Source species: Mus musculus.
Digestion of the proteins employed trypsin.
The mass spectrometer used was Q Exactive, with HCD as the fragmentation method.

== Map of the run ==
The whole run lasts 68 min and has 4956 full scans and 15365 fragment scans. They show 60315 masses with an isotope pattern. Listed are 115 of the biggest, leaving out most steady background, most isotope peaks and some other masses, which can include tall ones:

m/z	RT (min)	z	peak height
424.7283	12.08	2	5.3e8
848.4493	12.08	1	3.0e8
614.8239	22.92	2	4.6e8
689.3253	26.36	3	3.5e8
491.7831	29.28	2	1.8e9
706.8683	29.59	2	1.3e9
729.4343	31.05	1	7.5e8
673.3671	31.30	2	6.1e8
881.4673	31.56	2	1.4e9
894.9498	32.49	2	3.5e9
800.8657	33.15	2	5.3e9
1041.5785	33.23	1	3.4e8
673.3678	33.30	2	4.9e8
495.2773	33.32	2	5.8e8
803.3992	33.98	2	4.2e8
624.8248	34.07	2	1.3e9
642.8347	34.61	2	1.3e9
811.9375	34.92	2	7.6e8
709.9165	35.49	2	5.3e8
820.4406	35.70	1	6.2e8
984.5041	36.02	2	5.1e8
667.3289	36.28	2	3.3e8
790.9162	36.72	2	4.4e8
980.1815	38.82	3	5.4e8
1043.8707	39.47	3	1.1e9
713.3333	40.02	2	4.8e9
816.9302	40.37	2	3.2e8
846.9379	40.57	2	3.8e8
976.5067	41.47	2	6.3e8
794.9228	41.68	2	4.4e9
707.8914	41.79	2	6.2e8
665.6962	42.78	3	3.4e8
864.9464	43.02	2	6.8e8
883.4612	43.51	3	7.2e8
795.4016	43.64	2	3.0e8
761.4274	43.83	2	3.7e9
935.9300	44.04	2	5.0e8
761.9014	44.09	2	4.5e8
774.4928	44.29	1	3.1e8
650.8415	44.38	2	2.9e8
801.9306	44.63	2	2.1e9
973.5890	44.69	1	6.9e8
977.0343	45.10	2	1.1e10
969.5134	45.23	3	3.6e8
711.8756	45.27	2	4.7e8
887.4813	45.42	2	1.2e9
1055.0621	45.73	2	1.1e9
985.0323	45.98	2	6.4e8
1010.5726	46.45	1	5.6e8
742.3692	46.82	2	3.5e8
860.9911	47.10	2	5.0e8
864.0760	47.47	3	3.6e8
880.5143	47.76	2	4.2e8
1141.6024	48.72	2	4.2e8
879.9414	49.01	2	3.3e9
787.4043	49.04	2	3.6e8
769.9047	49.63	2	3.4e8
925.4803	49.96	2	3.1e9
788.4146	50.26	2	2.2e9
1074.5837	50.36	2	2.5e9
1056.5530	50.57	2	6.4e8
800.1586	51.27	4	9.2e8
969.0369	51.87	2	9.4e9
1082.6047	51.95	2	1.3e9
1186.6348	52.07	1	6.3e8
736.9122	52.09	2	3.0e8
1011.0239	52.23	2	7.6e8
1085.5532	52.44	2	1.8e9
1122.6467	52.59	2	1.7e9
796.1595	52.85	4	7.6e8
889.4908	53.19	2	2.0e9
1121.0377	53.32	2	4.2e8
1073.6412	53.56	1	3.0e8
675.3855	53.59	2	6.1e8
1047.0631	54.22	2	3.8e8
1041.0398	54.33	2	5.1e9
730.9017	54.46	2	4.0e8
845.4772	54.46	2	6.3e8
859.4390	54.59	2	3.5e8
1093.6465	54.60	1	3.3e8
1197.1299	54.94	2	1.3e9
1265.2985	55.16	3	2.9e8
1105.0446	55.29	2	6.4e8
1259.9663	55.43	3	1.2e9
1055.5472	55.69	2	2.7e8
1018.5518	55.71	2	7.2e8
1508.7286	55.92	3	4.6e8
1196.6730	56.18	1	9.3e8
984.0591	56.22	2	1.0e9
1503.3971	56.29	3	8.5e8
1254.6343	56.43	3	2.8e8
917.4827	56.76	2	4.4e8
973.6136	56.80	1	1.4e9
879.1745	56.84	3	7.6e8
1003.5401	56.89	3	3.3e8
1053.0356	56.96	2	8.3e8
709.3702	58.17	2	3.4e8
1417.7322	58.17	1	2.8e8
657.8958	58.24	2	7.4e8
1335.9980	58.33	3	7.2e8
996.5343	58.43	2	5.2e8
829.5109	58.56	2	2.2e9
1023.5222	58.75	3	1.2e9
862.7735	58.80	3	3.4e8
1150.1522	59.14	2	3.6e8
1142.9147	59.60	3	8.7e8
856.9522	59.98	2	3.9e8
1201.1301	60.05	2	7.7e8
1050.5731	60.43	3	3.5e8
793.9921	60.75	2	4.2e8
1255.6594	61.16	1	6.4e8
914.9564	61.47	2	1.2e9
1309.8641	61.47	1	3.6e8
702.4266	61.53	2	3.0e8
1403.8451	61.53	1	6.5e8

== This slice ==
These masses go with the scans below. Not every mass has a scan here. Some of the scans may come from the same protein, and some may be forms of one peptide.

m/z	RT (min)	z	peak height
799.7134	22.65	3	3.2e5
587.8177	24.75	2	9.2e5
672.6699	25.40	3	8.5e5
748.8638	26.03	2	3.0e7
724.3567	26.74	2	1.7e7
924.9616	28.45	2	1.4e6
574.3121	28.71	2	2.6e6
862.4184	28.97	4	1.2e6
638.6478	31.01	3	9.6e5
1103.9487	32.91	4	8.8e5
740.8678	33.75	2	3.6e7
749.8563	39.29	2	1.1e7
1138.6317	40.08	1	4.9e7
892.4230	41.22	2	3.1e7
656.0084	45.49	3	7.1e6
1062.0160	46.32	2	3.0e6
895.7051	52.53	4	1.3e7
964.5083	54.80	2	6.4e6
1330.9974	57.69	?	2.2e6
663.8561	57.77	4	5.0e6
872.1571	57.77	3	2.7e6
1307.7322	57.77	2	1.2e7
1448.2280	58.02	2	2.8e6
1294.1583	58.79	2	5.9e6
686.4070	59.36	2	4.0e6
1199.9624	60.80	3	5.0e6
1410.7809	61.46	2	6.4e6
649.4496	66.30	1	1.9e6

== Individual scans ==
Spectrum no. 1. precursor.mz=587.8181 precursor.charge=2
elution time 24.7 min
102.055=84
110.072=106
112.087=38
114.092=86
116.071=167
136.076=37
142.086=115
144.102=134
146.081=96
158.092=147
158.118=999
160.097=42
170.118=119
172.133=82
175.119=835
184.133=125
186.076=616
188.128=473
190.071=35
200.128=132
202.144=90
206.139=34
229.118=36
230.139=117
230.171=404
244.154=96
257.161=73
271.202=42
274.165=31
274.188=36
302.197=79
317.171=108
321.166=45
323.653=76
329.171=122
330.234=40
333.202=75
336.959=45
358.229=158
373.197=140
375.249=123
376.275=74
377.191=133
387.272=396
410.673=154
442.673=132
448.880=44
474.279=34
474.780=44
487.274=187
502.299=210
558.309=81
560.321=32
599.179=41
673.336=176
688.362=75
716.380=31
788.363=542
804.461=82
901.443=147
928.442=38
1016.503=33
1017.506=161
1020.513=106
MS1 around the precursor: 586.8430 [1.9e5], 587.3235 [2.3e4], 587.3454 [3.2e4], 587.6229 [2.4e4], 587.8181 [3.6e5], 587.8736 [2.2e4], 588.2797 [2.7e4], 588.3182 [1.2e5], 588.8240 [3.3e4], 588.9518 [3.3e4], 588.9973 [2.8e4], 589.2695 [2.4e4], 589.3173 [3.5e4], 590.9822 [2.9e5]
Proposed sequence: [TMT6plex]-QEADDIVR
Probability correct: 99%
Assigned peaks:
E immonium: 102.055
R-NH3 immonium: 112.087
y1-NH3: 158.092
y1: 175.119
tag ion: 230.171
y2-NH3: 257.161
y2: 274.188
a1: 330.234
b1: 358.229
y3: 387.272
b2: 487.274
y4: 502.299
b3: 558.309
b4: 673.336
y6: 688.362
b5: 788.363
b6: 901.443

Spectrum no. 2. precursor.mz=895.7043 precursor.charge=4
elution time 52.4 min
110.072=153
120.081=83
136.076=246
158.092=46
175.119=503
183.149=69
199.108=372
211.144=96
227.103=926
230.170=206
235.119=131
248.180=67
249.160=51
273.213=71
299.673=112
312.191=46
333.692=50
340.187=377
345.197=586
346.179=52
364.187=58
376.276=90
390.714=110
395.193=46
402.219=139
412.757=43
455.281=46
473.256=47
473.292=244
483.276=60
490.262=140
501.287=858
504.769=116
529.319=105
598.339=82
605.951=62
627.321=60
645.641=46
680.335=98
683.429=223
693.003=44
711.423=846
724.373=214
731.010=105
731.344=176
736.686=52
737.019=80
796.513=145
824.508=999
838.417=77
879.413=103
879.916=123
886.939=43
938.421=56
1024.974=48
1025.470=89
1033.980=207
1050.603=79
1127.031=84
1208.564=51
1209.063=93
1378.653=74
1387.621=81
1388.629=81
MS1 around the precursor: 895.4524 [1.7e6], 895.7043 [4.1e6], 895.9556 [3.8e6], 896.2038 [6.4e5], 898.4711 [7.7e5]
Proposed sequence: [TMT6plex]-N[Deamidated]GVPLLPELYSVPPDRVDEEYQNPHTVDR picked at isotope +1
Probability correct: 90%
Assigned peaks:
H immonium: 110.072
Y immonium: 136.076
y1-NH3: 158.092
y1: 175.119
int. PL-CO: 183.149
int. PE-CO: 199.108
int. PL: 211.144
int. PE: 227.103
tag ion: 230.170
int. PH: 235.119
int. LPE: 340.187
b1: 345.197
int. LYS-H2O: 346.179
int. LYS: 364.187
b2: 402.219
a3: 473.292
b3-H2O: 483.276
y4: 490.262
b3: 501.287
b4: 598.339
y5: 627.321
int. PPDRVD: 680.335
a5: 683.429
b5: 711.423
y6: 724.373
a6: 796.513
b6: 824.508
y7: 838.417
y14(2+): 879.413
y14(2+)+i: 879.916
y17-H2O(2+): 1024.974
y17-NH3(2+): 1025.470
y17(2+): 1033.980
b8: 1050.603
y19(2+): 1127.031
y20(2+): 1208.564
y20(2+)+i: 1209.063
y11: 1387.621
y11+i: 1388.629

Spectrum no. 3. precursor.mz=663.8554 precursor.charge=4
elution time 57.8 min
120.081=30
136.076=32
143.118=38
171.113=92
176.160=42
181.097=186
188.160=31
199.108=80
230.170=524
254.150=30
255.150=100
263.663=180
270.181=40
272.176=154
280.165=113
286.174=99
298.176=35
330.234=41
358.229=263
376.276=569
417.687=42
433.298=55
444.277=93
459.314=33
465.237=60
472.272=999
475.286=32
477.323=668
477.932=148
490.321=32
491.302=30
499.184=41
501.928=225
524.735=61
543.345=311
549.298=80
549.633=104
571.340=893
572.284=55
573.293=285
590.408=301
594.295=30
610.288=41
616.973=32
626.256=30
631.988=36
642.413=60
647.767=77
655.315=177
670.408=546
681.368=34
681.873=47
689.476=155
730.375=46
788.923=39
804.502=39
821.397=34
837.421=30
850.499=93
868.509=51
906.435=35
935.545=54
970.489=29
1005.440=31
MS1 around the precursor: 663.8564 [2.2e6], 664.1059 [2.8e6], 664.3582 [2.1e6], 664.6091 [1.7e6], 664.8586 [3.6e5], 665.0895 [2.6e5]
Proposed sequence: [TMT6plex]-QNVVPTVVAVGGDVDMDVLTK[TMT6plex] + a calcium ion in place of two protons (+37.947 Da) (site open)
Probability correct: 90%
Assigned peaks:
int. VA-CO: 143.118
int. VA: 171.113
int. PT-H2O: 181.097
int. PT: 199.108
tag ion: 230.170
int. VVA: 270.181
int. VPT-H2O: 280.165
int. VPT: 298.176
a1: 330.234
b1: 358.229
y1: 376.276
a2: 444.277
y2-H2O: 459.314
b2: 472.272
y2: 477.323
a3: 543.345
b3: 571.340
y3: 590.408
y8(2+): 594.295
a4: 642.413
b4: 670.408
y4: 689.476
y5: 804.502
b6-H2O: 850.499
b6: 868.509
y6: 935.545

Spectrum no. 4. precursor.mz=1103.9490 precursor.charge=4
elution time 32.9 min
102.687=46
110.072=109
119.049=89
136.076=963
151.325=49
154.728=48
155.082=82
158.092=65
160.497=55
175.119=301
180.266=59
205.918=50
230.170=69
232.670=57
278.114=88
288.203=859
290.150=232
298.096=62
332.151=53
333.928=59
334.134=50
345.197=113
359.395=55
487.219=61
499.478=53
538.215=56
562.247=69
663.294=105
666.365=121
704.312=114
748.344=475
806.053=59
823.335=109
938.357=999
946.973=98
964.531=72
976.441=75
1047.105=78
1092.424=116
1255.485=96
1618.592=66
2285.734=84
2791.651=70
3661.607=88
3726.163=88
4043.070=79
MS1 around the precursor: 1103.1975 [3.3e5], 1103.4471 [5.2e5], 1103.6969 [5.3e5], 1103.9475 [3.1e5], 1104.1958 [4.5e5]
Proposed sequence: [TMT6plex]-DC[Carbamidomethyl]GTC[Carbamidomethyl]DPGYYNLQSGQGC[Carbamidomethyl]ERC[Carbamidomethyl]DC[Carbamidomethyl]HALGSTN[Deamidated]GQC[Carbamidomethyl]DIR picked at isotope +1
Probability correct: 85%
Assigned peaks:
H immonium: 110.072
Y immonium: 136.076
int. PG: 155.082
y1-NH3: 158.092
y1: 175.119
tag ion: 230.170
int. YN: 278.114
y2: 288.203
int. C[Carbamidomethyl]H: 298.096
b1: 345.197
b2-H2O: 487.219
b3: 562.247
b4: 663.294
y6: 748.344
b5: 823.335
b6: 938.357
b8: 1092.424
b9: 1255.485

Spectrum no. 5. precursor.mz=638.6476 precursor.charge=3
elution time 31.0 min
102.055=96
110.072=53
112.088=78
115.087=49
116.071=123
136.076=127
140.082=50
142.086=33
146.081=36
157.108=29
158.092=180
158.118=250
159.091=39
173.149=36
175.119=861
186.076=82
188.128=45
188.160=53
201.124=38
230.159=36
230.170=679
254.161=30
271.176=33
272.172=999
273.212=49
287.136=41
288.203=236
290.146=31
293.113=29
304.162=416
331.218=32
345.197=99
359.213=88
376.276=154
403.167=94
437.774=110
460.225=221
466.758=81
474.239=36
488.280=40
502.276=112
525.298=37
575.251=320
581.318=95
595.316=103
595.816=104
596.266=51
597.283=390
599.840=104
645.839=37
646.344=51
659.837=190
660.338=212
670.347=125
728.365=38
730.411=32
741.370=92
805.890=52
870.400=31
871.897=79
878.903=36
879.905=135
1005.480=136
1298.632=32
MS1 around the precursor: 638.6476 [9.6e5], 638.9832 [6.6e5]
Proposed sequence: [TMT6plex]-DDDK[TMT6plex]AWEYEER
Probability correct: 99%
Assigned peaks:
E immonium: 102.055
R-NH3 immonium: 112.088
Y immonium: 136.076
y1-H2O: 157.108
y1-NH3: 158.092
W immonium: 159.091
y1: 175.119
tag ion: 230.170
y2-NH3: 287.136
y2: 304.162
b1: 345.197
b2: 460.225
b4(2+): 466.758
b5(2+): 502.276
b3: 575.251
b6(2+): 595.316
b6(2+)+i: 595.816
y4: 596.266
b7(2+): 659.837
b7(2+)+i: 660.338
y8(2+): 670.347
int. DK[TMT6plex]AW: 730.411
b8(2+): 741.370
b9(2+): 805.890

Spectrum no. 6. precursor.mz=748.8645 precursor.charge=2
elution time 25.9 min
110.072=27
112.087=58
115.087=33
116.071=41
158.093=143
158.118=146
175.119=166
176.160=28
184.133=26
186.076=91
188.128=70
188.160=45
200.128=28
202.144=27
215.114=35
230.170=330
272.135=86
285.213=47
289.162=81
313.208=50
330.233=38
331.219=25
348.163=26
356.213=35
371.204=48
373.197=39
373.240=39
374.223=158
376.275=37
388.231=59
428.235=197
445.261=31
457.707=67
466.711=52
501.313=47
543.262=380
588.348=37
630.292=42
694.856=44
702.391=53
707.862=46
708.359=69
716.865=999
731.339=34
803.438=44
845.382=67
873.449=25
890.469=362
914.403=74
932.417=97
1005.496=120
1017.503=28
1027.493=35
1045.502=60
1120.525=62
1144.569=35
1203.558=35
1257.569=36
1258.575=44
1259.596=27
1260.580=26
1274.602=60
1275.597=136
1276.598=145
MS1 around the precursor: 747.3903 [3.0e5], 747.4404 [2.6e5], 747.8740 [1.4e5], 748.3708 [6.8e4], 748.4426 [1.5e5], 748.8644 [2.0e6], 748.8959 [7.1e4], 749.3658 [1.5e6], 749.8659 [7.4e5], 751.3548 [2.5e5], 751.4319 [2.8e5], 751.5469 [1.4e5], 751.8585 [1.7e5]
Proposed sequence: [TMT6plex]-M[Oxidation]DDSTNSLVGGR
Probability correct: 99%
Assigned peaks:
R-NH3 immonium: 112.087
y1-NH3: 158.093
y1: 175.119
y2-NH3: 215.114
tag ion: 230.170
y3-NH3: 272.135
y3: 289.162
y4-NH3: 371.204
y4: 388.231
b2-CH4SO: 428.235
y5: 501.313
b3-CH4SO: 543.262
y6: 588.348
b4-CH4SO: 630.292
y7: 702.391
parent-CH4SO(2+): 716.865
b5-CH4SO: 731.339
y8: 803.438
b6-CH4SO: 845.382
y9-NH3: 873.449
y9: 890.469
b7-CH4SO: 932.417
y10: 1005.496
b8-CH4SO: 1045.502
y11: 1120.525
b9-CH4SO: 1144.569

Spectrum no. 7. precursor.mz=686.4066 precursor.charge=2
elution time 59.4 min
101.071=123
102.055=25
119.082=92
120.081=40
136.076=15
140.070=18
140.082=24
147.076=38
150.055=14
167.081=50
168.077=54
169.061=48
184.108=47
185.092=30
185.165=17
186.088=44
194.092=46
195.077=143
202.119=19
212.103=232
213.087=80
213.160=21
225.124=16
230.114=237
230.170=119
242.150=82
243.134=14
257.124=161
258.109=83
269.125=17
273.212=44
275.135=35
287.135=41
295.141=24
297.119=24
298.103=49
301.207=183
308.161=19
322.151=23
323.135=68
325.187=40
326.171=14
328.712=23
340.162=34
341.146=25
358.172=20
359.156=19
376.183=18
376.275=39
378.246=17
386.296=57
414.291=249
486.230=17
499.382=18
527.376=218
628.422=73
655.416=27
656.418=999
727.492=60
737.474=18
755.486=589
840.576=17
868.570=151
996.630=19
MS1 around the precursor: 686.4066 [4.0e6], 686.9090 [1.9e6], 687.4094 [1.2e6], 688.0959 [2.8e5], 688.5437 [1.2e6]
Proposed sequence: [TMT6plex]-AILEVLQTQGA
Probability correct: 99%
Assigned peaks:
Q immonium: 101.071
E immonium: 102.055
y2: 147.076
int. VL-CO: 185.165
int. QG: 186.088
int. QT-CO: 202.119
int. QT-H2O: 212.103
int. VL: 213.160
int. LE-H2O: 225.124
int. QT: 230.114
tag ion: 230.170
int. LQ: 242.150
int. LE: 243.134
y3-H2O: 257.124
y3-NH3: 258.109
int. TQG-H2O: 269.125
a1: 273.212
y3: 275.135
int. TQG: 287.135
b1: 301.207
y4-H2O: 358.172
y4-NH3: 359.156
y4: 376.183
a2: 386.296
b2: 414.291
y5-H2O: 486.230
a3: 499.382
b3: 527.376
a4: 628.422
b4: 656.418
a5: 727.492
b5-H2O: 737.474
b5: 755.486
a6: 840.576
b6: 868.570
b7: 996.630

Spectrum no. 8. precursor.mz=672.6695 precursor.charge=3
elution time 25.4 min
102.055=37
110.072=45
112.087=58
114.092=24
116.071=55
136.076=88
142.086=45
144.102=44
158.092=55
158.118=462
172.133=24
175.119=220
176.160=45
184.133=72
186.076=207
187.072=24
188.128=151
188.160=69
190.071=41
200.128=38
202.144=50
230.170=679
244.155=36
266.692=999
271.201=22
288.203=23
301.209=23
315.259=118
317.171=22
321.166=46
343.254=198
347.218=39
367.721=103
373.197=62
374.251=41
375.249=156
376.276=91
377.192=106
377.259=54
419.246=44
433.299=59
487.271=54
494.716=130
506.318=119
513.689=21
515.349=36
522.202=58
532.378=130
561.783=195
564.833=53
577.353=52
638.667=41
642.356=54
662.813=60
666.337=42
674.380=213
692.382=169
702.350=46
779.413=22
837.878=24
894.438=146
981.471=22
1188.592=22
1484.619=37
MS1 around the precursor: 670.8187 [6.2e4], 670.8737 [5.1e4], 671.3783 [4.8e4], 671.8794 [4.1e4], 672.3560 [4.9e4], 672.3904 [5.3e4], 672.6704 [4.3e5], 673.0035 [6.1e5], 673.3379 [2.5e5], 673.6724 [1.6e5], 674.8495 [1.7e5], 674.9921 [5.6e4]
Proposed sequence: [TMT6plex]-LYADSDSGEDSDK[TMT6plex]R
Probability correct: 99%
Assigned peaks:
E immonium: 102.055
R-NH3 immonium: 112.087
Y immonium: 136.076
y1-NH3: 158.092
y1: 175.119
int. AD: 187.072
tag ion: 230.170
y2(2+): 266.692
a1: 315.259
b1: 343.254
y4(2+): 367.721
b2: 506.318
y2-NH3: 515.349
y2: 532.378
y8(2+): 561.783
b3: 577.353
y10(2+): 662.813
b4: 692.382
b5: 779.413
b6: 894.438
b7: 981.471
b12: 1484.619

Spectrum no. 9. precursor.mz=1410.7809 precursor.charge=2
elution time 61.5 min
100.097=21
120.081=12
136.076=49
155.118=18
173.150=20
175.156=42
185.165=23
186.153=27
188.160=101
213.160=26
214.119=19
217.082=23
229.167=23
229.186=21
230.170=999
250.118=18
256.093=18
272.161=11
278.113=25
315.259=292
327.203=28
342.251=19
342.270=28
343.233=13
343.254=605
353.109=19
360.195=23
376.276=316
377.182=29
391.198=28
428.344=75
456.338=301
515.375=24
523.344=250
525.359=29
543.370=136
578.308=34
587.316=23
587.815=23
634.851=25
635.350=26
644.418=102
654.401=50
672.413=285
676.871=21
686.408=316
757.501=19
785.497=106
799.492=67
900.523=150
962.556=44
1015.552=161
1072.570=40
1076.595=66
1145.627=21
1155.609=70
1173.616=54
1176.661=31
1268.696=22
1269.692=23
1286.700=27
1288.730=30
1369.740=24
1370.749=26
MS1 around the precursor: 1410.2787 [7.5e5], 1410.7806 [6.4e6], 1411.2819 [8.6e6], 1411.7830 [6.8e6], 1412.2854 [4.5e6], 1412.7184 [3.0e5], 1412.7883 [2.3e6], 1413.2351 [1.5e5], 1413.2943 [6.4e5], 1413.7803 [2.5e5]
Proposed sequence: [TMT6plex]-LISELDDGTLM[Oxidation]VLVNYIYFK[TMT6plex]
Probability correct: 99%
Assigned peaks:
F immonium: 120.081
Y immonium: 136.076
int. VL-CO: 185.165
int. VL: 213.160
int. VN: 214.119
int. SE: 217.082
tag ion: 230.170
int. NY-CO: 250.118
int. GTL: 272.161
int. NY: 278.113
a1: 315.259
int. LVN: 327.203
b1: 343.254
int. LM[Oxidation]V: 360.195
y1: 376.276
int. VNY: 377.182
int. NYI: 391.198
a2: 428.344
b2: 456.338
a3: 515.375
y2: 523.344
b3-H2O: 525.359
b3: 543.370
a4: 644.418
b4-H2O: 654.401
b4: 672.413
y3: 686.408
a5: 757.501
b5: 785.497
y4: 799.492
b6: 900.523
y5: 962.556
b7: 1015.552
b8: 1072.570
y6: 1076.595
a9: 1145.627
b9-H2O: 1155.609
b9: 1173.616
b10-H2O: 1268.696
b10-H2O+i: 1269.692
b10: 1286.700
b11-CH4SO: 1369.740
b11-CH4SO+i: 1370.749

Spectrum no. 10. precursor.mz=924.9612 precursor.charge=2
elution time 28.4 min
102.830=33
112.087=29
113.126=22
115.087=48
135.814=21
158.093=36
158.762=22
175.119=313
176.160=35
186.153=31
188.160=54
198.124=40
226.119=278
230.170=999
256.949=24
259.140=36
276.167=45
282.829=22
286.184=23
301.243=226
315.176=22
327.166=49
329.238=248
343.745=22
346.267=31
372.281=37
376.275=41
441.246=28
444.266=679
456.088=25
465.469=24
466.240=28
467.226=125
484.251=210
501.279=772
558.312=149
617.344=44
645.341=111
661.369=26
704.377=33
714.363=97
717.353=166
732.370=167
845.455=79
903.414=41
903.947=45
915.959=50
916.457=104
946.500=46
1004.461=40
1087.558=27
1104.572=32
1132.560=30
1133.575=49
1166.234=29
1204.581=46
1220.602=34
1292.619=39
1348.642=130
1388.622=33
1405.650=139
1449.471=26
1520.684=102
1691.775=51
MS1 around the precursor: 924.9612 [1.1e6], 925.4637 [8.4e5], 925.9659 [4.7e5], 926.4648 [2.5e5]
Proposed sequence: [TMT6plex]-VDNSSLTGESEPQTR
Probability correct: 99%
Assigned peaks:
R-NH3 immonium: 112.087
y1-NH3: 158.093
y1: 175.119
int. PQ-CO: 198.124
int. PQ: 226.119
tag ion: 230.170
y2-NH3: 259.140
y2: 276.167
a1: 301.243
int. PQT: 327.166
b1: 329.238
b2: 444.266
y4-NH3: 484.251
y4: 501.279
b3: 558.312
a4: 617.344
b4: 645.341
a5: 704.377
b5-H2O: 714.363
y6: 717.353
b5: 732.370
b6: 845.455
y8: 903.414
parent-H2O(2+): 915.959
parent-NH3(2+): 916.457
b7: 946.500
y9: 1004.461
a9: 1104.572
b9: 1132.560
y11: 1204.581
b11: 1348.642
y13-NH3: 1388.622
y13: 1405.650
y14: 1520.684

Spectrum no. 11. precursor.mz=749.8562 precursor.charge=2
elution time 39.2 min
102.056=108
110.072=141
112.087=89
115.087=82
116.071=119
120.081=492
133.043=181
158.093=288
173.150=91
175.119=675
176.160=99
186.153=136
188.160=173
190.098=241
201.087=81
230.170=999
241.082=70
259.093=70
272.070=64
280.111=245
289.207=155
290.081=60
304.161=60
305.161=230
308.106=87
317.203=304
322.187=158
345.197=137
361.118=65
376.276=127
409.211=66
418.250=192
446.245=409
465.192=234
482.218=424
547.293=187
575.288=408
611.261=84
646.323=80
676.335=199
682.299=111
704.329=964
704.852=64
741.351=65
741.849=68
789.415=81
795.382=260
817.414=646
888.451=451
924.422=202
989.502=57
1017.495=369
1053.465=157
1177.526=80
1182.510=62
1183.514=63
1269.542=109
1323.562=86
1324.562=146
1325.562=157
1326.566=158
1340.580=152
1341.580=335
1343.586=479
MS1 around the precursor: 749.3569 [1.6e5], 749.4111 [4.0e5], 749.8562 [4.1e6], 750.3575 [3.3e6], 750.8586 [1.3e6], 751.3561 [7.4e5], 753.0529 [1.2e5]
Proposed sequence: [TMT6plex]-SEEELAEC[Carbamidomethyl]FR
Probability correct: 99%
Assigned peaks:
E immonium: 102.056
R-NH3 immonium: 112.087
F immonium: 120.081
C(cam) immonium: 133.043
y1-NH3: 158.093
y1: 175.119
int. AE: 201.087
tag ion: 230.170
int. EE-H2O: 241.082
int. EE: 259.093
int. EC[Carbamidomethyl]-H2O: 272.070
int. C[Carbamidomethyl]F-CO: 280.111
a1: 289.207
int. EC[Carbamidomethyl]: 290.081
y2-NH3: 305.161
int. C[Carbamidomethyl]F: 308.106
b1: 317.203
y2: 322.187
int. AEC[Carbamidomethyl]: 361.118
a2: 418.250
b2: 446.245
y3-NH3: 465.192
y3: 482.218
a3: 547.293
b3: 575.288
y4: 611.261
a4: 676.335
y5: 682.299
b4: 704.329
a5: 789.415
y6: 795.382
b5: 817.414
b6: 888.451
y7: 924.422
a7: 989.502
b7: 1017.495
y8: 1053.465
b8: 1177.526
y9: 1182.510
y9+i: 1183.514

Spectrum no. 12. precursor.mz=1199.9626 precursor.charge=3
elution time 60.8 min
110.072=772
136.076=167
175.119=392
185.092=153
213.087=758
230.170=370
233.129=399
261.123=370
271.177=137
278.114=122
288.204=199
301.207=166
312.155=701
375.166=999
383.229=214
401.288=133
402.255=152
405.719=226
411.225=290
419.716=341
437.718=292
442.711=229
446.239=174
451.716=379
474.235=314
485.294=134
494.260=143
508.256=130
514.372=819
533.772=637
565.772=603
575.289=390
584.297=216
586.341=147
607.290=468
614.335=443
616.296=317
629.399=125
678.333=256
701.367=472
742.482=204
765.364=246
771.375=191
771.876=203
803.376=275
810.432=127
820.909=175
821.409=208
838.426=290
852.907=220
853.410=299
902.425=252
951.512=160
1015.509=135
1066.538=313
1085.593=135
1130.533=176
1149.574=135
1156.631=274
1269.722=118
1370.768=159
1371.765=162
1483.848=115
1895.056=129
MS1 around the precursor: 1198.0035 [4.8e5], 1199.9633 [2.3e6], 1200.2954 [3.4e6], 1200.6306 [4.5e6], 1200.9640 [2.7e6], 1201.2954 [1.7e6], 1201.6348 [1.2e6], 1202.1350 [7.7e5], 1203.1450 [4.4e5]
Proposed sequence: [TMT6plex]-ATM[Oxidation]ESHLDTPYNVPDVVITIANNDIDLIIR
Probability correct: 99%
Assigned peaks:
H immonium: 110.072
Y immonium: 136.076
y1: 175.119
int. PD-CO: 185.092
int. PD: 213.087
tag ion: 230.170
int. PY-CO: 233.129
int. PY: 261.123
y2-NH3: 271.177
int. YN: 278.114
y2: 288.204
b1: 301.207
int. VPD: 312.155
int. PYN: 375.166
y3: 401.288
b2: 402.255
int. VPDV: 411.225
b6-H2O(2+): 442.711
b6(2+): 451.716
int. PYNV: 474.235
b3-CH4SO: 485.294
b7(2+): 508.256
y4: 514.372
b8(2+): 565.772
b9-H2O(2+): 607.290
b4-CH4SO: 614.335
b9(2+): 616.296
y5: 629.399
b4: 678.333
b5-CH4SO: 701.367
y6: 742.482
b5: 765.364
b12(2+): 803.376
b6-CH4SO: 838.426
b13(2+): 852.907
b13(2+)+i: 853.410
b6: 902.425
b7-CH4SO: 951.512
b7: 1015.509
b8-CH4SO: 1066.538
y9: 1085.593
b8: 1130.533
y10: 1156.631
y11: 1269.722
y12: 1370.768
y12+i: 1371.765
y13: 1483.848

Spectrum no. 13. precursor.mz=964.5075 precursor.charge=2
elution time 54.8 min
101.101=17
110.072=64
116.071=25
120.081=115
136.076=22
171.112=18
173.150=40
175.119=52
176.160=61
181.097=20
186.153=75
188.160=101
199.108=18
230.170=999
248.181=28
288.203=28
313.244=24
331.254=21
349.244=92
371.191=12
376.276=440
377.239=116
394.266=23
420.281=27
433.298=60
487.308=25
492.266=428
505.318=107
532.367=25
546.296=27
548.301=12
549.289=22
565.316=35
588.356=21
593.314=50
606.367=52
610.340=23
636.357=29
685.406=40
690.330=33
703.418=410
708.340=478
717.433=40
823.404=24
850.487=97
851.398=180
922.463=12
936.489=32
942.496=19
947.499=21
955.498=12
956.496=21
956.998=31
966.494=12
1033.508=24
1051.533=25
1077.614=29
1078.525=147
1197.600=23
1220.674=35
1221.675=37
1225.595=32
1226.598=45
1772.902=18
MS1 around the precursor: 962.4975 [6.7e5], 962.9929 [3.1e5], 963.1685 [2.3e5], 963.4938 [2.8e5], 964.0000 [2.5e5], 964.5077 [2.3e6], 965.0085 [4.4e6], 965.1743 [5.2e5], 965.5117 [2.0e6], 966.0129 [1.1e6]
Proposed sequence: [TMT6plex]-FDTDE[Methyl]LNFPTEK[TMT6plex]
Probability correct: 90%
Assigned peaks:
F immonium: 120.081
int. PT-CO: 171.112
int. PT-H2O: 181.097
int. PT: 199.108
tag ion: 230.170
a1: 349.244
int. E[Methyl]LN: 371.191
y1: 376.276
b1: 377.239
y2-H2O: 487.308
b2: 492.266
y2: 505.318
a3: 565.316
y3-H2O: 588.356
b3: 593.314
y3: 606.367
y4-H2O: 685.406
b4-H2O: 690.330
y4: 703.418
b4: 708.340
a5: 823.404
y5: 850.487
b5: 851.398
y6-NH3: 947.499
parent-H2O(2+): 955.498
y7: 1077.614
b7: 1078.525
a8: 1197.600
y8: 1220.674
y8+i: 1221.675
b8: 1225.595
b8+i: 1226.598

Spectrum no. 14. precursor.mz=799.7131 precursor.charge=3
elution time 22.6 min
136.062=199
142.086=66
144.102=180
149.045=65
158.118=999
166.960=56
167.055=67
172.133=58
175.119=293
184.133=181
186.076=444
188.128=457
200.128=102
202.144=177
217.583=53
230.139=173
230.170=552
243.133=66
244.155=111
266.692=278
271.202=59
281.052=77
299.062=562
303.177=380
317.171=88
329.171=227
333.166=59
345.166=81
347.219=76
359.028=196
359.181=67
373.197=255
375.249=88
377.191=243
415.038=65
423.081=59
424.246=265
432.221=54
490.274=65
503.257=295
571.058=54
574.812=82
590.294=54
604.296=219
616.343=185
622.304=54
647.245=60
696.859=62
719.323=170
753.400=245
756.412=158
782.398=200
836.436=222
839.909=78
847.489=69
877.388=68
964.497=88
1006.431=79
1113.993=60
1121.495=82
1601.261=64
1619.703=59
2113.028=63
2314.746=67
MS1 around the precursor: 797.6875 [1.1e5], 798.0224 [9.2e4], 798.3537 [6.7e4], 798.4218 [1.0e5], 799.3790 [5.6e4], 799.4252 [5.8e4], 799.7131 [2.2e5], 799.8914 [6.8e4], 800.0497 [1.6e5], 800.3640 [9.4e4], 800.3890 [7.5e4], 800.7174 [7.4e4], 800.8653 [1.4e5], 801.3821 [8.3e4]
Proposed sequence: [TMT6plex]-MQN[Deamidated]DSAENETAEGEEK[TMT6plex]R
Probability correct: 80%
Alternatives: [TMT6plex]-MQ[Deamidated]NDSAENETAEGEEK[TMT6plex]R (15%)
Assigned peaks, taking the likeliest candidate:
y1: 175.119
tag ion: 230.170
y2(2+): 266.692
y5(2+): 424.246
y8(2+): 574.812
b3: 604.296
b4: 719.323
y13(2+): 839.909
y5: 847.489
b6: 877.388
b7: 1006.431

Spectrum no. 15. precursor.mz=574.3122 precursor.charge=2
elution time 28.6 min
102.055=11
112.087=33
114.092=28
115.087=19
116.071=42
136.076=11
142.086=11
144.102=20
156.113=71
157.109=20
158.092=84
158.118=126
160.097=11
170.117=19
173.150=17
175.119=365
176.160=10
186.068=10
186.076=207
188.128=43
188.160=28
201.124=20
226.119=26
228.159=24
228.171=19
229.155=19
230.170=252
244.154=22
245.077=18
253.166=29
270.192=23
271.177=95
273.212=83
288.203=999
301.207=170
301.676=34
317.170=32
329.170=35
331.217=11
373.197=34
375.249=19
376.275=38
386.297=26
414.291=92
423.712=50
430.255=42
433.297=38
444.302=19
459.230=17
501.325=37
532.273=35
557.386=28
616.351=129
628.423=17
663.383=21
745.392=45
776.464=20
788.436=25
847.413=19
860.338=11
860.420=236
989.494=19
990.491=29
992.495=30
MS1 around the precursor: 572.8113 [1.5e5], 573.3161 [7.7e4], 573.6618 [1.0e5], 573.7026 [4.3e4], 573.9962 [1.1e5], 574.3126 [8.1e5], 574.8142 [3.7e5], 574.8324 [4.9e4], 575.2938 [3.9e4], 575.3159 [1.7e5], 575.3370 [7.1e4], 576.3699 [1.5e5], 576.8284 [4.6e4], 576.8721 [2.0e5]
Proposed sequence: [TMT6plex]-ALSDEDIR
Probability correct: 99%
Assigned peaks:
E immonium: 102.055
R-NH3 immonium: 112.087
y1-H2O: 157.109
y1-NH3: 158.092
y1: 175.119
int. LS: 201.124
tag ion: 230.170
int. DE: 245.077
y2-H2O: 270.192
y2-NH3: 271.177
a1: 273.212
y2: 288.203
b1: 301.207
a2: 386.297
b2: 414.291
b3: 501.325
y4: 532.273
b4: 616.351
b5: 745.392
y7: 847.413
b6: 860.420

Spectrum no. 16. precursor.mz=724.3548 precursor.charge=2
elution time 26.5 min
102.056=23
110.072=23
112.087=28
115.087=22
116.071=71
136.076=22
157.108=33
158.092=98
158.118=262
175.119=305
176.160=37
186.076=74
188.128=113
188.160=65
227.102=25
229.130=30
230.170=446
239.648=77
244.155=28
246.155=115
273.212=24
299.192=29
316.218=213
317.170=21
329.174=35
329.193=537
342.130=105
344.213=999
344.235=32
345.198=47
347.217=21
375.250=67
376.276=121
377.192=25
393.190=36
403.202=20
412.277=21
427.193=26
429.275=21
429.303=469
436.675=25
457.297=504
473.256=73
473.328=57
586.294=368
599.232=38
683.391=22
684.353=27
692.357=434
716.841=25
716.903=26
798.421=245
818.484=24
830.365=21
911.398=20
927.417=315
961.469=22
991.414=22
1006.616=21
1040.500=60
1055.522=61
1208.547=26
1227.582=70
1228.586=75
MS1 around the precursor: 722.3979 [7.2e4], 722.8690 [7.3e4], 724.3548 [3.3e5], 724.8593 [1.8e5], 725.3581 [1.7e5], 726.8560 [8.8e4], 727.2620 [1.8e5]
Proposed sequence: [TMT6plex]-NIPEDAADM[Oxidation]AR
Probability correct: 99%
Assigned peaks:
E immonium: 102.056
R-NH3 immonium: 112.087
y1-H2O: 157.108
y1-NH3: 158.092
y1: 175.119
int. PE: 227.102
y2-NH3: 229.130
tag ion: 230.170
y2: 246.155
a1: 316.218
y3-CH4SO: 329.193
int. PED: 342.130
b1: 344.213
y3: 393.190
a2: 429.303
b2: 457.297
y6-CH4SO: 586.294
int. PEDAAD: 599.232
b4: 683.391
parent-CH4SO(2+): 692.357
b5: 798.421
y8-CH4SO: 830.365
y9-CH4SO: 927.417
y9: 991.414
y10-CH4SO: 1040.500
b8: 1055.522

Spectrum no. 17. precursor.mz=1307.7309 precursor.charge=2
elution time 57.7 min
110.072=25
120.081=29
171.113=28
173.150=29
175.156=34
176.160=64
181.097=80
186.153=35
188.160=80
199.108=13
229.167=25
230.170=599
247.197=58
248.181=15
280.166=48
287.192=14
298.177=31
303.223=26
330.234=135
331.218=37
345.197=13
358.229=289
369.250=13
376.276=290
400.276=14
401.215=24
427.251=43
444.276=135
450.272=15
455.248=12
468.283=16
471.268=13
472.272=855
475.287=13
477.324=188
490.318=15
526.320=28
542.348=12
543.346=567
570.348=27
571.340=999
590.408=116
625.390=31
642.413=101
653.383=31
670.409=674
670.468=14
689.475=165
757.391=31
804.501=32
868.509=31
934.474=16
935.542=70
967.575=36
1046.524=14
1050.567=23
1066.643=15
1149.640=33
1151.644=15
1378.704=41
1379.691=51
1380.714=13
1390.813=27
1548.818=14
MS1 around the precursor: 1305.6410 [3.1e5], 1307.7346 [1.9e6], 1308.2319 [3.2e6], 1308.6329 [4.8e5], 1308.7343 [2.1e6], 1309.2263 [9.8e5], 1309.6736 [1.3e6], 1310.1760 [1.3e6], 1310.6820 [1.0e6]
Against scan 3, this peptide measures about 37.95 Da lighter. Shared peaks include scan 3's b4, b6, y1, y2, y3, y4, y5 and y6.
Proposed sequence: [TMT6plex]-QNVVPTVVAVGGDVDMDVLTK[TMT6plex]
Probability correct: 99%
Assigned peaks:
int. VA: 171.113
int. PT-H2O: 181.097
int. PT: 199.108
tag ion: 230.170
int. VPT-H2O: 280.166
int. VPT: 298.177
a1: 330.234
b1: 358.229
int. VVAV: 369.250
y1: 376.276
a2: 444.276
b2-NH3: 455.248
int. PTVVA: 468.283
b2: 472.272
y2: 477.324
a3: 543.346
b3: 571.340
y3: 590.408
a4: 642.413
b4-NH3: 653.383
b4: 670.409
y4: 689.475
y5: 804.501
b6: 868.509
y6: 935.542
b7: 967.575
y7: 1050.567
b8: 1066.643
y8: 1149.640
y11: 1378.704
y13: 1548.818

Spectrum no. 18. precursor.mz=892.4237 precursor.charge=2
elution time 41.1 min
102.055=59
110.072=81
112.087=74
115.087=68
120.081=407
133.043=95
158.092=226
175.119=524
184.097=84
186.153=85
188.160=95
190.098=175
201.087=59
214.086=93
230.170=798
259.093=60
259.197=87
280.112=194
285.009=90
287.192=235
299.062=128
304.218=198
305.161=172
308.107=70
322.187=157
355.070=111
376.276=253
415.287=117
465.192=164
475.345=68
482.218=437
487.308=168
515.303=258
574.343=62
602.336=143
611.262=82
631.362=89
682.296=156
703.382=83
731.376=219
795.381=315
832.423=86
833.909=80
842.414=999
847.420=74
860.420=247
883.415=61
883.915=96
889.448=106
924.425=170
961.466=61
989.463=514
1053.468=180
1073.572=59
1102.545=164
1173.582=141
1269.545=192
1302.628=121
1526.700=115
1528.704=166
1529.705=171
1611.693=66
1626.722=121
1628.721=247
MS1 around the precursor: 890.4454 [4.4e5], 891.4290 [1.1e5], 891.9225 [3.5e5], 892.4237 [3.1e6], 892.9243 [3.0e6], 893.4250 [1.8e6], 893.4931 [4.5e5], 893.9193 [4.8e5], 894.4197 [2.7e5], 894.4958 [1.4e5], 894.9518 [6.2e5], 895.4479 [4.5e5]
Relative to scan 11, the neutral mass is about 285.14 Da heavier. Shared peaks include that scan's y1, y2, y3, y4, y5, y6, y7 and y8. Moved by the same mass: that scan's b1 to 602.336 (b3 here), b2 to 731.376 (b4 here), b3 to 860.420 (b5 here), b4 to 989.463 (b6 here), b5 to 1102.545 (b7 here).
Proposed sequence: [TMT6plex]-GK[Succinyl]SEEELAEC[Carbamidomethyl]FR
Probability correct: 90%
Assigned peaks:
E immonium: 102.055
R-NH3 immonium: 112.087
F immonium: 120.081
C(cam) immonium: 133.043
y1-NH3: 158.092
y1: 175.119
int. AE: 201.087
tag ion: 230.170
int. EE: 259.093
a1: 259.197
int. C[Carbamidomethyl]F-CO: 280.112
b1: 287.192
y2-NH3: 305.161
int. C[Carbamidomethyl]F: 308.107
y2: 322.187
y3-NH3: 465.192
y3: 482.218
a2: 487.308
b2: 515.303
a3: 574.343
b3: 602.336
y4: 611.262
y5: 682.296
a4: 703.382
b4: 731.376
y6: 795.381
a5: 832.423
b5-H2O: 842.414
b5: 860.420
parent-H2O(2+): 883.415
parent-NH3(2+): 883.915
y7: 924.425
a6: 961.466
b6: 989.463
y8: 1053.468
b7: 1102.545
b8: 1173.582
y10: 1269.545
b9: 1302.628

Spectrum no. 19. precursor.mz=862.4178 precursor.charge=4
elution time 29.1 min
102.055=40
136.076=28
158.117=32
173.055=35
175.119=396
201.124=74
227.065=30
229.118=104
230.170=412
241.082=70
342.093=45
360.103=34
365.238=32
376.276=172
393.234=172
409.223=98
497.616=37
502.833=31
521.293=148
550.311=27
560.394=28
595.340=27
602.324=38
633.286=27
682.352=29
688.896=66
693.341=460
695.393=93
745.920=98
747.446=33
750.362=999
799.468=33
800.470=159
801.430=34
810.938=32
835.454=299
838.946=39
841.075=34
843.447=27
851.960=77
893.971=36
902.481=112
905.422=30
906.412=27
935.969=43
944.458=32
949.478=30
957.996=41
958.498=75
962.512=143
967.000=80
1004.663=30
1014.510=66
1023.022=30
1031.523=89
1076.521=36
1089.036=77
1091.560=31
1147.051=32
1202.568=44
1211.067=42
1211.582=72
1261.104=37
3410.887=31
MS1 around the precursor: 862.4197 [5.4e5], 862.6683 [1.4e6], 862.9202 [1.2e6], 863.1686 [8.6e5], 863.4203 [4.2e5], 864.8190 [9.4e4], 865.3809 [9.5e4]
Proposed sequence: [TMT6plex]-YQGDGIVEDDEETM[Oxidation]ENNEEK[TMT6plex]K[TMT6plex]DR
Probability correct: 90%
Assigned peaks:
E immonium: 102.055
Y immonium: 136.076
int. GD: 173.055
y1: 175.119
int. VE-CO: 201.124
int. VE: 229.118
tag ion: 230.170
int. EDD-H2O: 342.093
int. EDD: 360.103
a1: 365.238
b1: 393.234
y8(3+): 497.616
y4(2+): 502.833
b2: 521.293
y7(2+): 688.896
b4: 693.341
y8(2+): 745.920
b5: 750.362
y9-H2O(2+): 801.430
b7: 962.512
y4: 1004.663
b8: 1091.560

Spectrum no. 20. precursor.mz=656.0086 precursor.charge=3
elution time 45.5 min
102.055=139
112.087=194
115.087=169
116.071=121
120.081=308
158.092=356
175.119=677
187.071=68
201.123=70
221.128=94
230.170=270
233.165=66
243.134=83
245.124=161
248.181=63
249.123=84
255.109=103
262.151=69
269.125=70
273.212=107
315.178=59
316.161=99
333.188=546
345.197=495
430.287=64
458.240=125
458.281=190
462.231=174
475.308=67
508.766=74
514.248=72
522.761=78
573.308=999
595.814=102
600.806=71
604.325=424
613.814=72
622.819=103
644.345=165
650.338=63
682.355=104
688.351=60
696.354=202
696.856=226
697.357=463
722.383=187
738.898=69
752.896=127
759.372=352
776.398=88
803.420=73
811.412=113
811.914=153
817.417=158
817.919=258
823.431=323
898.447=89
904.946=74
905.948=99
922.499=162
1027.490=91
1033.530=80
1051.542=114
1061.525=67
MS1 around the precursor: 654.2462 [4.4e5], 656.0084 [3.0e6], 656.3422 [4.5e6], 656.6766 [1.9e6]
Proposed sequence: [TMT6plex]-DLDADREVTFLEASR
Probability correct: 99%
Assigned peaks:
E immonium: 102.055
R-NH3 immonium: 112.087
F immonium: 120.081
y1-NH3: 158.092
y1: 175.119
int. DA: 187.071
int. VT: 201.123
int. TF-CO: 221.128
tag ion: 230.170
int. LE: 243.134
y2-NH3: 245.124
int. TF: 249.123
y2: 262.151
y3-H2O: 315.178
y3-NH3: 316.161
y3: 333.188
b1: 345.197
a2: 430.287
b6(2+): 458.240
b2: 458.281
y4: 462.231
b7-NH3(2+): 514.248
b7(2+): 522.761
b3: 573.308
y10-NH3(2+): 595.814
y10(2+): 604.325
b9-H2O(2+): 613.814
b9(2+): 622.819
b4: 644.345
parent-NH3(3+): 650.338
y12-H2O(2+): 688.351
b10(2+): 696.354
b10(2+)+i: 696.856
y12(2+): 697.357
y6: 722.383
b11(2+): 752.896
b5: 759.372
y14(2+): 811.412
y14(2+)+i: 811.914
b12(2+): 817.417
b12(2+)+i: 817.919
y7: 823.431
b6-NH3: 898.447
y8: 922.499
b7-NH3: 1027.490
y9-H2O: 1033.530
y9: 1051.542

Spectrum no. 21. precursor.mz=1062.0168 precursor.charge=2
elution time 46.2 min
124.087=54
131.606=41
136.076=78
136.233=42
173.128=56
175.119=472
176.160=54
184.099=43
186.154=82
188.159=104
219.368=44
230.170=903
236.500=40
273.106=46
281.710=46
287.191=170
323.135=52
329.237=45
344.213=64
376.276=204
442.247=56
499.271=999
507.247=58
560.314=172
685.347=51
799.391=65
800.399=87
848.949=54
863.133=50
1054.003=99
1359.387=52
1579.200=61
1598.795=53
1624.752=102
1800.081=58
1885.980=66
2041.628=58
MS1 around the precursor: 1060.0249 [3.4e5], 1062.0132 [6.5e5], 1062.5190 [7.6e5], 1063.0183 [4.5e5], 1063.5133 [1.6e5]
Proposed sequence: [TMT6plex]-GPDWNTELYEEGGATVR
Probability correct: 90%
Assigned peaks:
Y immonium: 136.076
y1: 175.119
tag ion: 230.170
b1: 287.191
b3: 499.271
int. TELY: 507.247
y6: 560.314
b4: 685.347
b5: 799.391
y14: 1624.752

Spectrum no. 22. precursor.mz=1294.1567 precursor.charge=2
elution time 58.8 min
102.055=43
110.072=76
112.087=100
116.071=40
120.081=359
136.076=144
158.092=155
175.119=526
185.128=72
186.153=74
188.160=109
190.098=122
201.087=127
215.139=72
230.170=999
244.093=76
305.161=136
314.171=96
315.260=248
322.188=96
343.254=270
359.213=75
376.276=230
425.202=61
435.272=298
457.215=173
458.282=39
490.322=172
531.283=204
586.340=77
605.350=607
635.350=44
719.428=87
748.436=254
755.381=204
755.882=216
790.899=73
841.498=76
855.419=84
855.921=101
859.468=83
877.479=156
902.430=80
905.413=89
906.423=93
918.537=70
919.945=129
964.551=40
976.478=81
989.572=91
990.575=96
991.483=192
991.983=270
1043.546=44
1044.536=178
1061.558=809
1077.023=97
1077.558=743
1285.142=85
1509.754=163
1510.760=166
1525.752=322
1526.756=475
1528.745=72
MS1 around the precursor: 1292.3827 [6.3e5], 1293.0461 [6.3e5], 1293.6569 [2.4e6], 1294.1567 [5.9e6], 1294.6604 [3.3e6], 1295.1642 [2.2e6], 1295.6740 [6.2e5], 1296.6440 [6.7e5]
Proposed sequence: [TMT6plex]-IFDRNADGYIDAEELAEIFR picked at isotope +1
Probability correct: 99%
Assigned peaks:
E immonium: 102.055
R-NH3 immonium: 112.087
F immonium: 120.081
Y immonium: 136.076
y1-NH3: 158.092
y1: 175.119
int. LA: 185.128
int. AE: 201.087
tag ion: 230.170
int. ADG: 244.093
y2-NH3: 305.161
int. ELA: 314.171
a1: 315.260
y2: 322.188
b1: 343.254
y3: 435.272
int. DRNA: 457.215
b2: 490.322
b3: 605.350
y5: 635.350
y6: 748.436
b11(2+): 755.381
b11(2+)+i: 755.882
b12(2+): 790.899
b13(2+): 855.419
b13(2+)+i: 855.921
y7-H2O: 859.468
y7: 877.479
b14(2+): 919.945
b15(2+): 976.478
y17(2+): 991.483
y17(2+)+i: 991.983
b7-H2O: 1043.546
b7-NH3: 1044.536
b7: 1061.558
y9: 1077.558
parent-NH3(2+): 1285.142
b11: 1509.754
b11+i: 1510.760
y13: 1525.752
y13+i: 1526.756

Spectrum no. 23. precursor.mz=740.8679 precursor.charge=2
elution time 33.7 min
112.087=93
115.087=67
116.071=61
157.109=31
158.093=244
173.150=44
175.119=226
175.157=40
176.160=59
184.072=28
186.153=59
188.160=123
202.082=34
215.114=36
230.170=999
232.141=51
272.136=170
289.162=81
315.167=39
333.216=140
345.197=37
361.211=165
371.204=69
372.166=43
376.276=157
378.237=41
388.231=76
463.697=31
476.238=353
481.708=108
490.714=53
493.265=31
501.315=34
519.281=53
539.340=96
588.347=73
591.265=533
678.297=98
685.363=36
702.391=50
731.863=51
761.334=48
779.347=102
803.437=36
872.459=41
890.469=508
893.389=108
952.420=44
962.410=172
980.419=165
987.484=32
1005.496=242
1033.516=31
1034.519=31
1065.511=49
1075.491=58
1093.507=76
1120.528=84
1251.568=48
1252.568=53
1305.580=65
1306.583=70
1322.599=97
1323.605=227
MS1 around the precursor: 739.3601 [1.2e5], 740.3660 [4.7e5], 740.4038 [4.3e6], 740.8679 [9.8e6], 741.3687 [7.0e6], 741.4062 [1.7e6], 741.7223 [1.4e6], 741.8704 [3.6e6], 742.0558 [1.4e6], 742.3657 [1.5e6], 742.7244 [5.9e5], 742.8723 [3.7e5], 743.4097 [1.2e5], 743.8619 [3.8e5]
Compared with scan 6, the neutral mass is about 15.99 Da lighter. Shared peaks include scan 6's y4, y5, y6, y7, y8, y9, y10 and y11.
Proposed sequence: [TMT6plex]-MDDSTNSLVGGR
Probability correct: 99%
Assigned peaks:
R-NH3 immonium: 112.087
y1-H2O: 157.109
y1-NH3: 158.093
y1: 175.119
int. NS-H2O: 184.072
int. NS: 202.082
y2-NH3: 215.114
tag ion: 230.170
y2: 232.141
y3-NH3: 272.136
y3: 289.162
int. NSL: 315.167
a1: 333.216
b1: 361.211
y4-NH3: 371.204
y4: 388.231
b2: 476.238
y5: 501.315
y6: 588.347
b3: 591.265
b4: 678.297
y7-NH3: 685.363
y7: 702.391
parent-H2O(2+): 731.863
b5-H2O: 761.334
b5: 779.347
y8: 803.437
y9-H2O: 872.459
y9: 890.469
b6: 893.389
a7: 952.420
b7-H2O: 962.410
b7: 980.419
y10-H2O: 987.484
y10: 1005.496
a8: 1065.511
b8-H2O: 1075.491
b8: 1093.507
y11: 1120.528

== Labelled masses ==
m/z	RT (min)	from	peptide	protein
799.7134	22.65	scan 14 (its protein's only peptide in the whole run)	[TMT6plex]-MQN[Deamidated]DSAENETAEGEEK[TMT6plex]R (site uncertain)	Cald1 (rests on one peptide)
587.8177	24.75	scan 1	[TMT6plex]-QEADDIVR	Lamc1
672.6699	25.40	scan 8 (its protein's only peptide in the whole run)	[TMT6plex]-LYADSDSGEDSDK[TMT6plex]R	Kif1c (rests on one peptide)
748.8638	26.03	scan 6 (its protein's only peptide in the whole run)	[TMT6plex]-M[Oxidation]DDSTNSLVGGR	Stbd1 (rests on one peptide)
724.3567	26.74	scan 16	[TMT6plex]-NIPEDAADM[Oxidation]AR	Atic
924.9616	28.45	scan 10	[TMT6plex]-VDNSSLTGESEPQTR	Atp1a2 (or a close relative)
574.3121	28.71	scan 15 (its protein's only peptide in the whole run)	[TMT6plex]-ALSDEDIR	Cyp4f3 (rests on one peptide)
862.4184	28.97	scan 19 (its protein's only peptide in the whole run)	[TMT6plex]-YQGDGIVEDDEETM[Oxidation]ENNEEK[TMT6plex]K[TMT6plex]DR	Bclaf1 (rests on one peptide)
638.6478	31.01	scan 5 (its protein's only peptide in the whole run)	[TMT6plex]-DDDK[TMT6plex]AWEYEER	Nipbl (rests on one peptide)
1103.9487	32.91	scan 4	[TMT6plex]-DC[Carbamidomethyl]GTC[Carbamidomethyl]DPGYYNLQSGQGC[Carbamidomethyl]ERC[Carbamidomethyl]DC[Carbamidomethyl]HALGSTN[Deamidated]GQC[Carbamidomethyl]DIR picked at isotope +1	Lamc1
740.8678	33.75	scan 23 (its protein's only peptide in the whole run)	[TMT6plex]-MDDSTNSLVGGR	Stbd1 (rests on one peptide)
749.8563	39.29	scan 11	[TMT6plex]-SEEELAEC[Carbamidomethyl]FR	Tnnc2
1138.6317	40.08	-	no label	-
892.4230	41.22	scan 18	[TMT6plex]-GK[Succinyl]SEEELAEC[Carbamidomethyl]FR	Tnnc2
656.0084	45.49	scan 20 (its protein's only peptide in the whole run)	[TMT6plex]-DLDADREVTFLEASR	Rab4a (rests on one peptide)
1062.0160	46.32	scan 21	[TMT6plex]-GPDWNTELYEEGGATVR	Phka1
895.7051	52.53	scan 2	[TMT6plex]-N[Deamidated]GVPLLPELYSVPPDRVDEEYQNPHTVDR picked at isotope +1	Phka1
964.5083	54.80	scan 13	[TMT6plex]-FDTDE[Methyl]LNFPTEK[TMT6plex]	Atp1a2
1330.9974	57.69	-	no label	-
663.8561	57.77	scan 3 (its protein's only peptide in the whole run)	[TMT6plex]-QNVVPTVVAVGGDVDMDVLTK[TMT6plex] plus a calcium ion in place of two protons (+37.947 Da), site not determined	Col6a2 (rests on one peptide)
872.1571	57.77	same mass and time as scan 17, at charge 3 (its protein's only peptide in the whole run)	[TMT6plex]-QNVVPTVVAVGGDVDMDVLTK[TMT6plex]	Col6a2 (rests on one peptide)
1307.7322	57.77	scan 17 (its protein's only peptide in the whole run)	[TMT6plex]-QNVVPTVVAVGGDVDMDVLTK[TMT6plex]	Col6a2 (rests on one peptide)
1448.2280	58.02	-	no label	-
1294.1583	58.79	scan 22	[TMT6plex]-IFDRNADGYIDAEELAEIFR picked at isotope +1	Tnnc2
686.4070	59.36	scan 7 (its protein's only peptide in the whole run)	[TMT6plex]-AILEVLQTQGA	Tkfc (rests on one peptide)
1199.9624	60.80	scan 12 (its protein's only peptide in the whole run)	[TMT6plex]-ATM[Oxidation]ESHLDTPYNVPDVVITIANNDIDLIIR	Bckdk (rests on one peptide)
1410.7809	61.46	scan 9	[TMT6plex]-LISELDDGTLM[Oxidation]VLVNYIYFK[TMT6plex]	Serpina3k
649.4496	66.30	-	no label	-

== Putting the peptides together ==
- Scans 1 and 4: 2 peptides of Laminin subunit gamma-1 (Lamc1, P02468). These scans cover residues 913-948 and 1190-1197 of its 1607 residues.
- Scans 2 and 21: 2 peptides of Phosphorylase b kinase regulatory subunit alpha, skeletal muscle isoform (Phka1, P18826). These scans cover residues 364-392 and 792-808 of its 1241 residues.
- Scans 10 and 13: 2 peptides of Sodium/potassium-transporting ATPase subunit alpha-2 (Atp1a2, Q6PIE5). These scans cover residues 211-225 and 568-579 of its 1020 residues. 1 of the peptides could also come from a close relative.
- Scans 11, 18 and 22: 3 peptides of Troponin C, skeletal muscle (Tnnc2, P20801). These scans cover residues 90-121 of its 160 residues.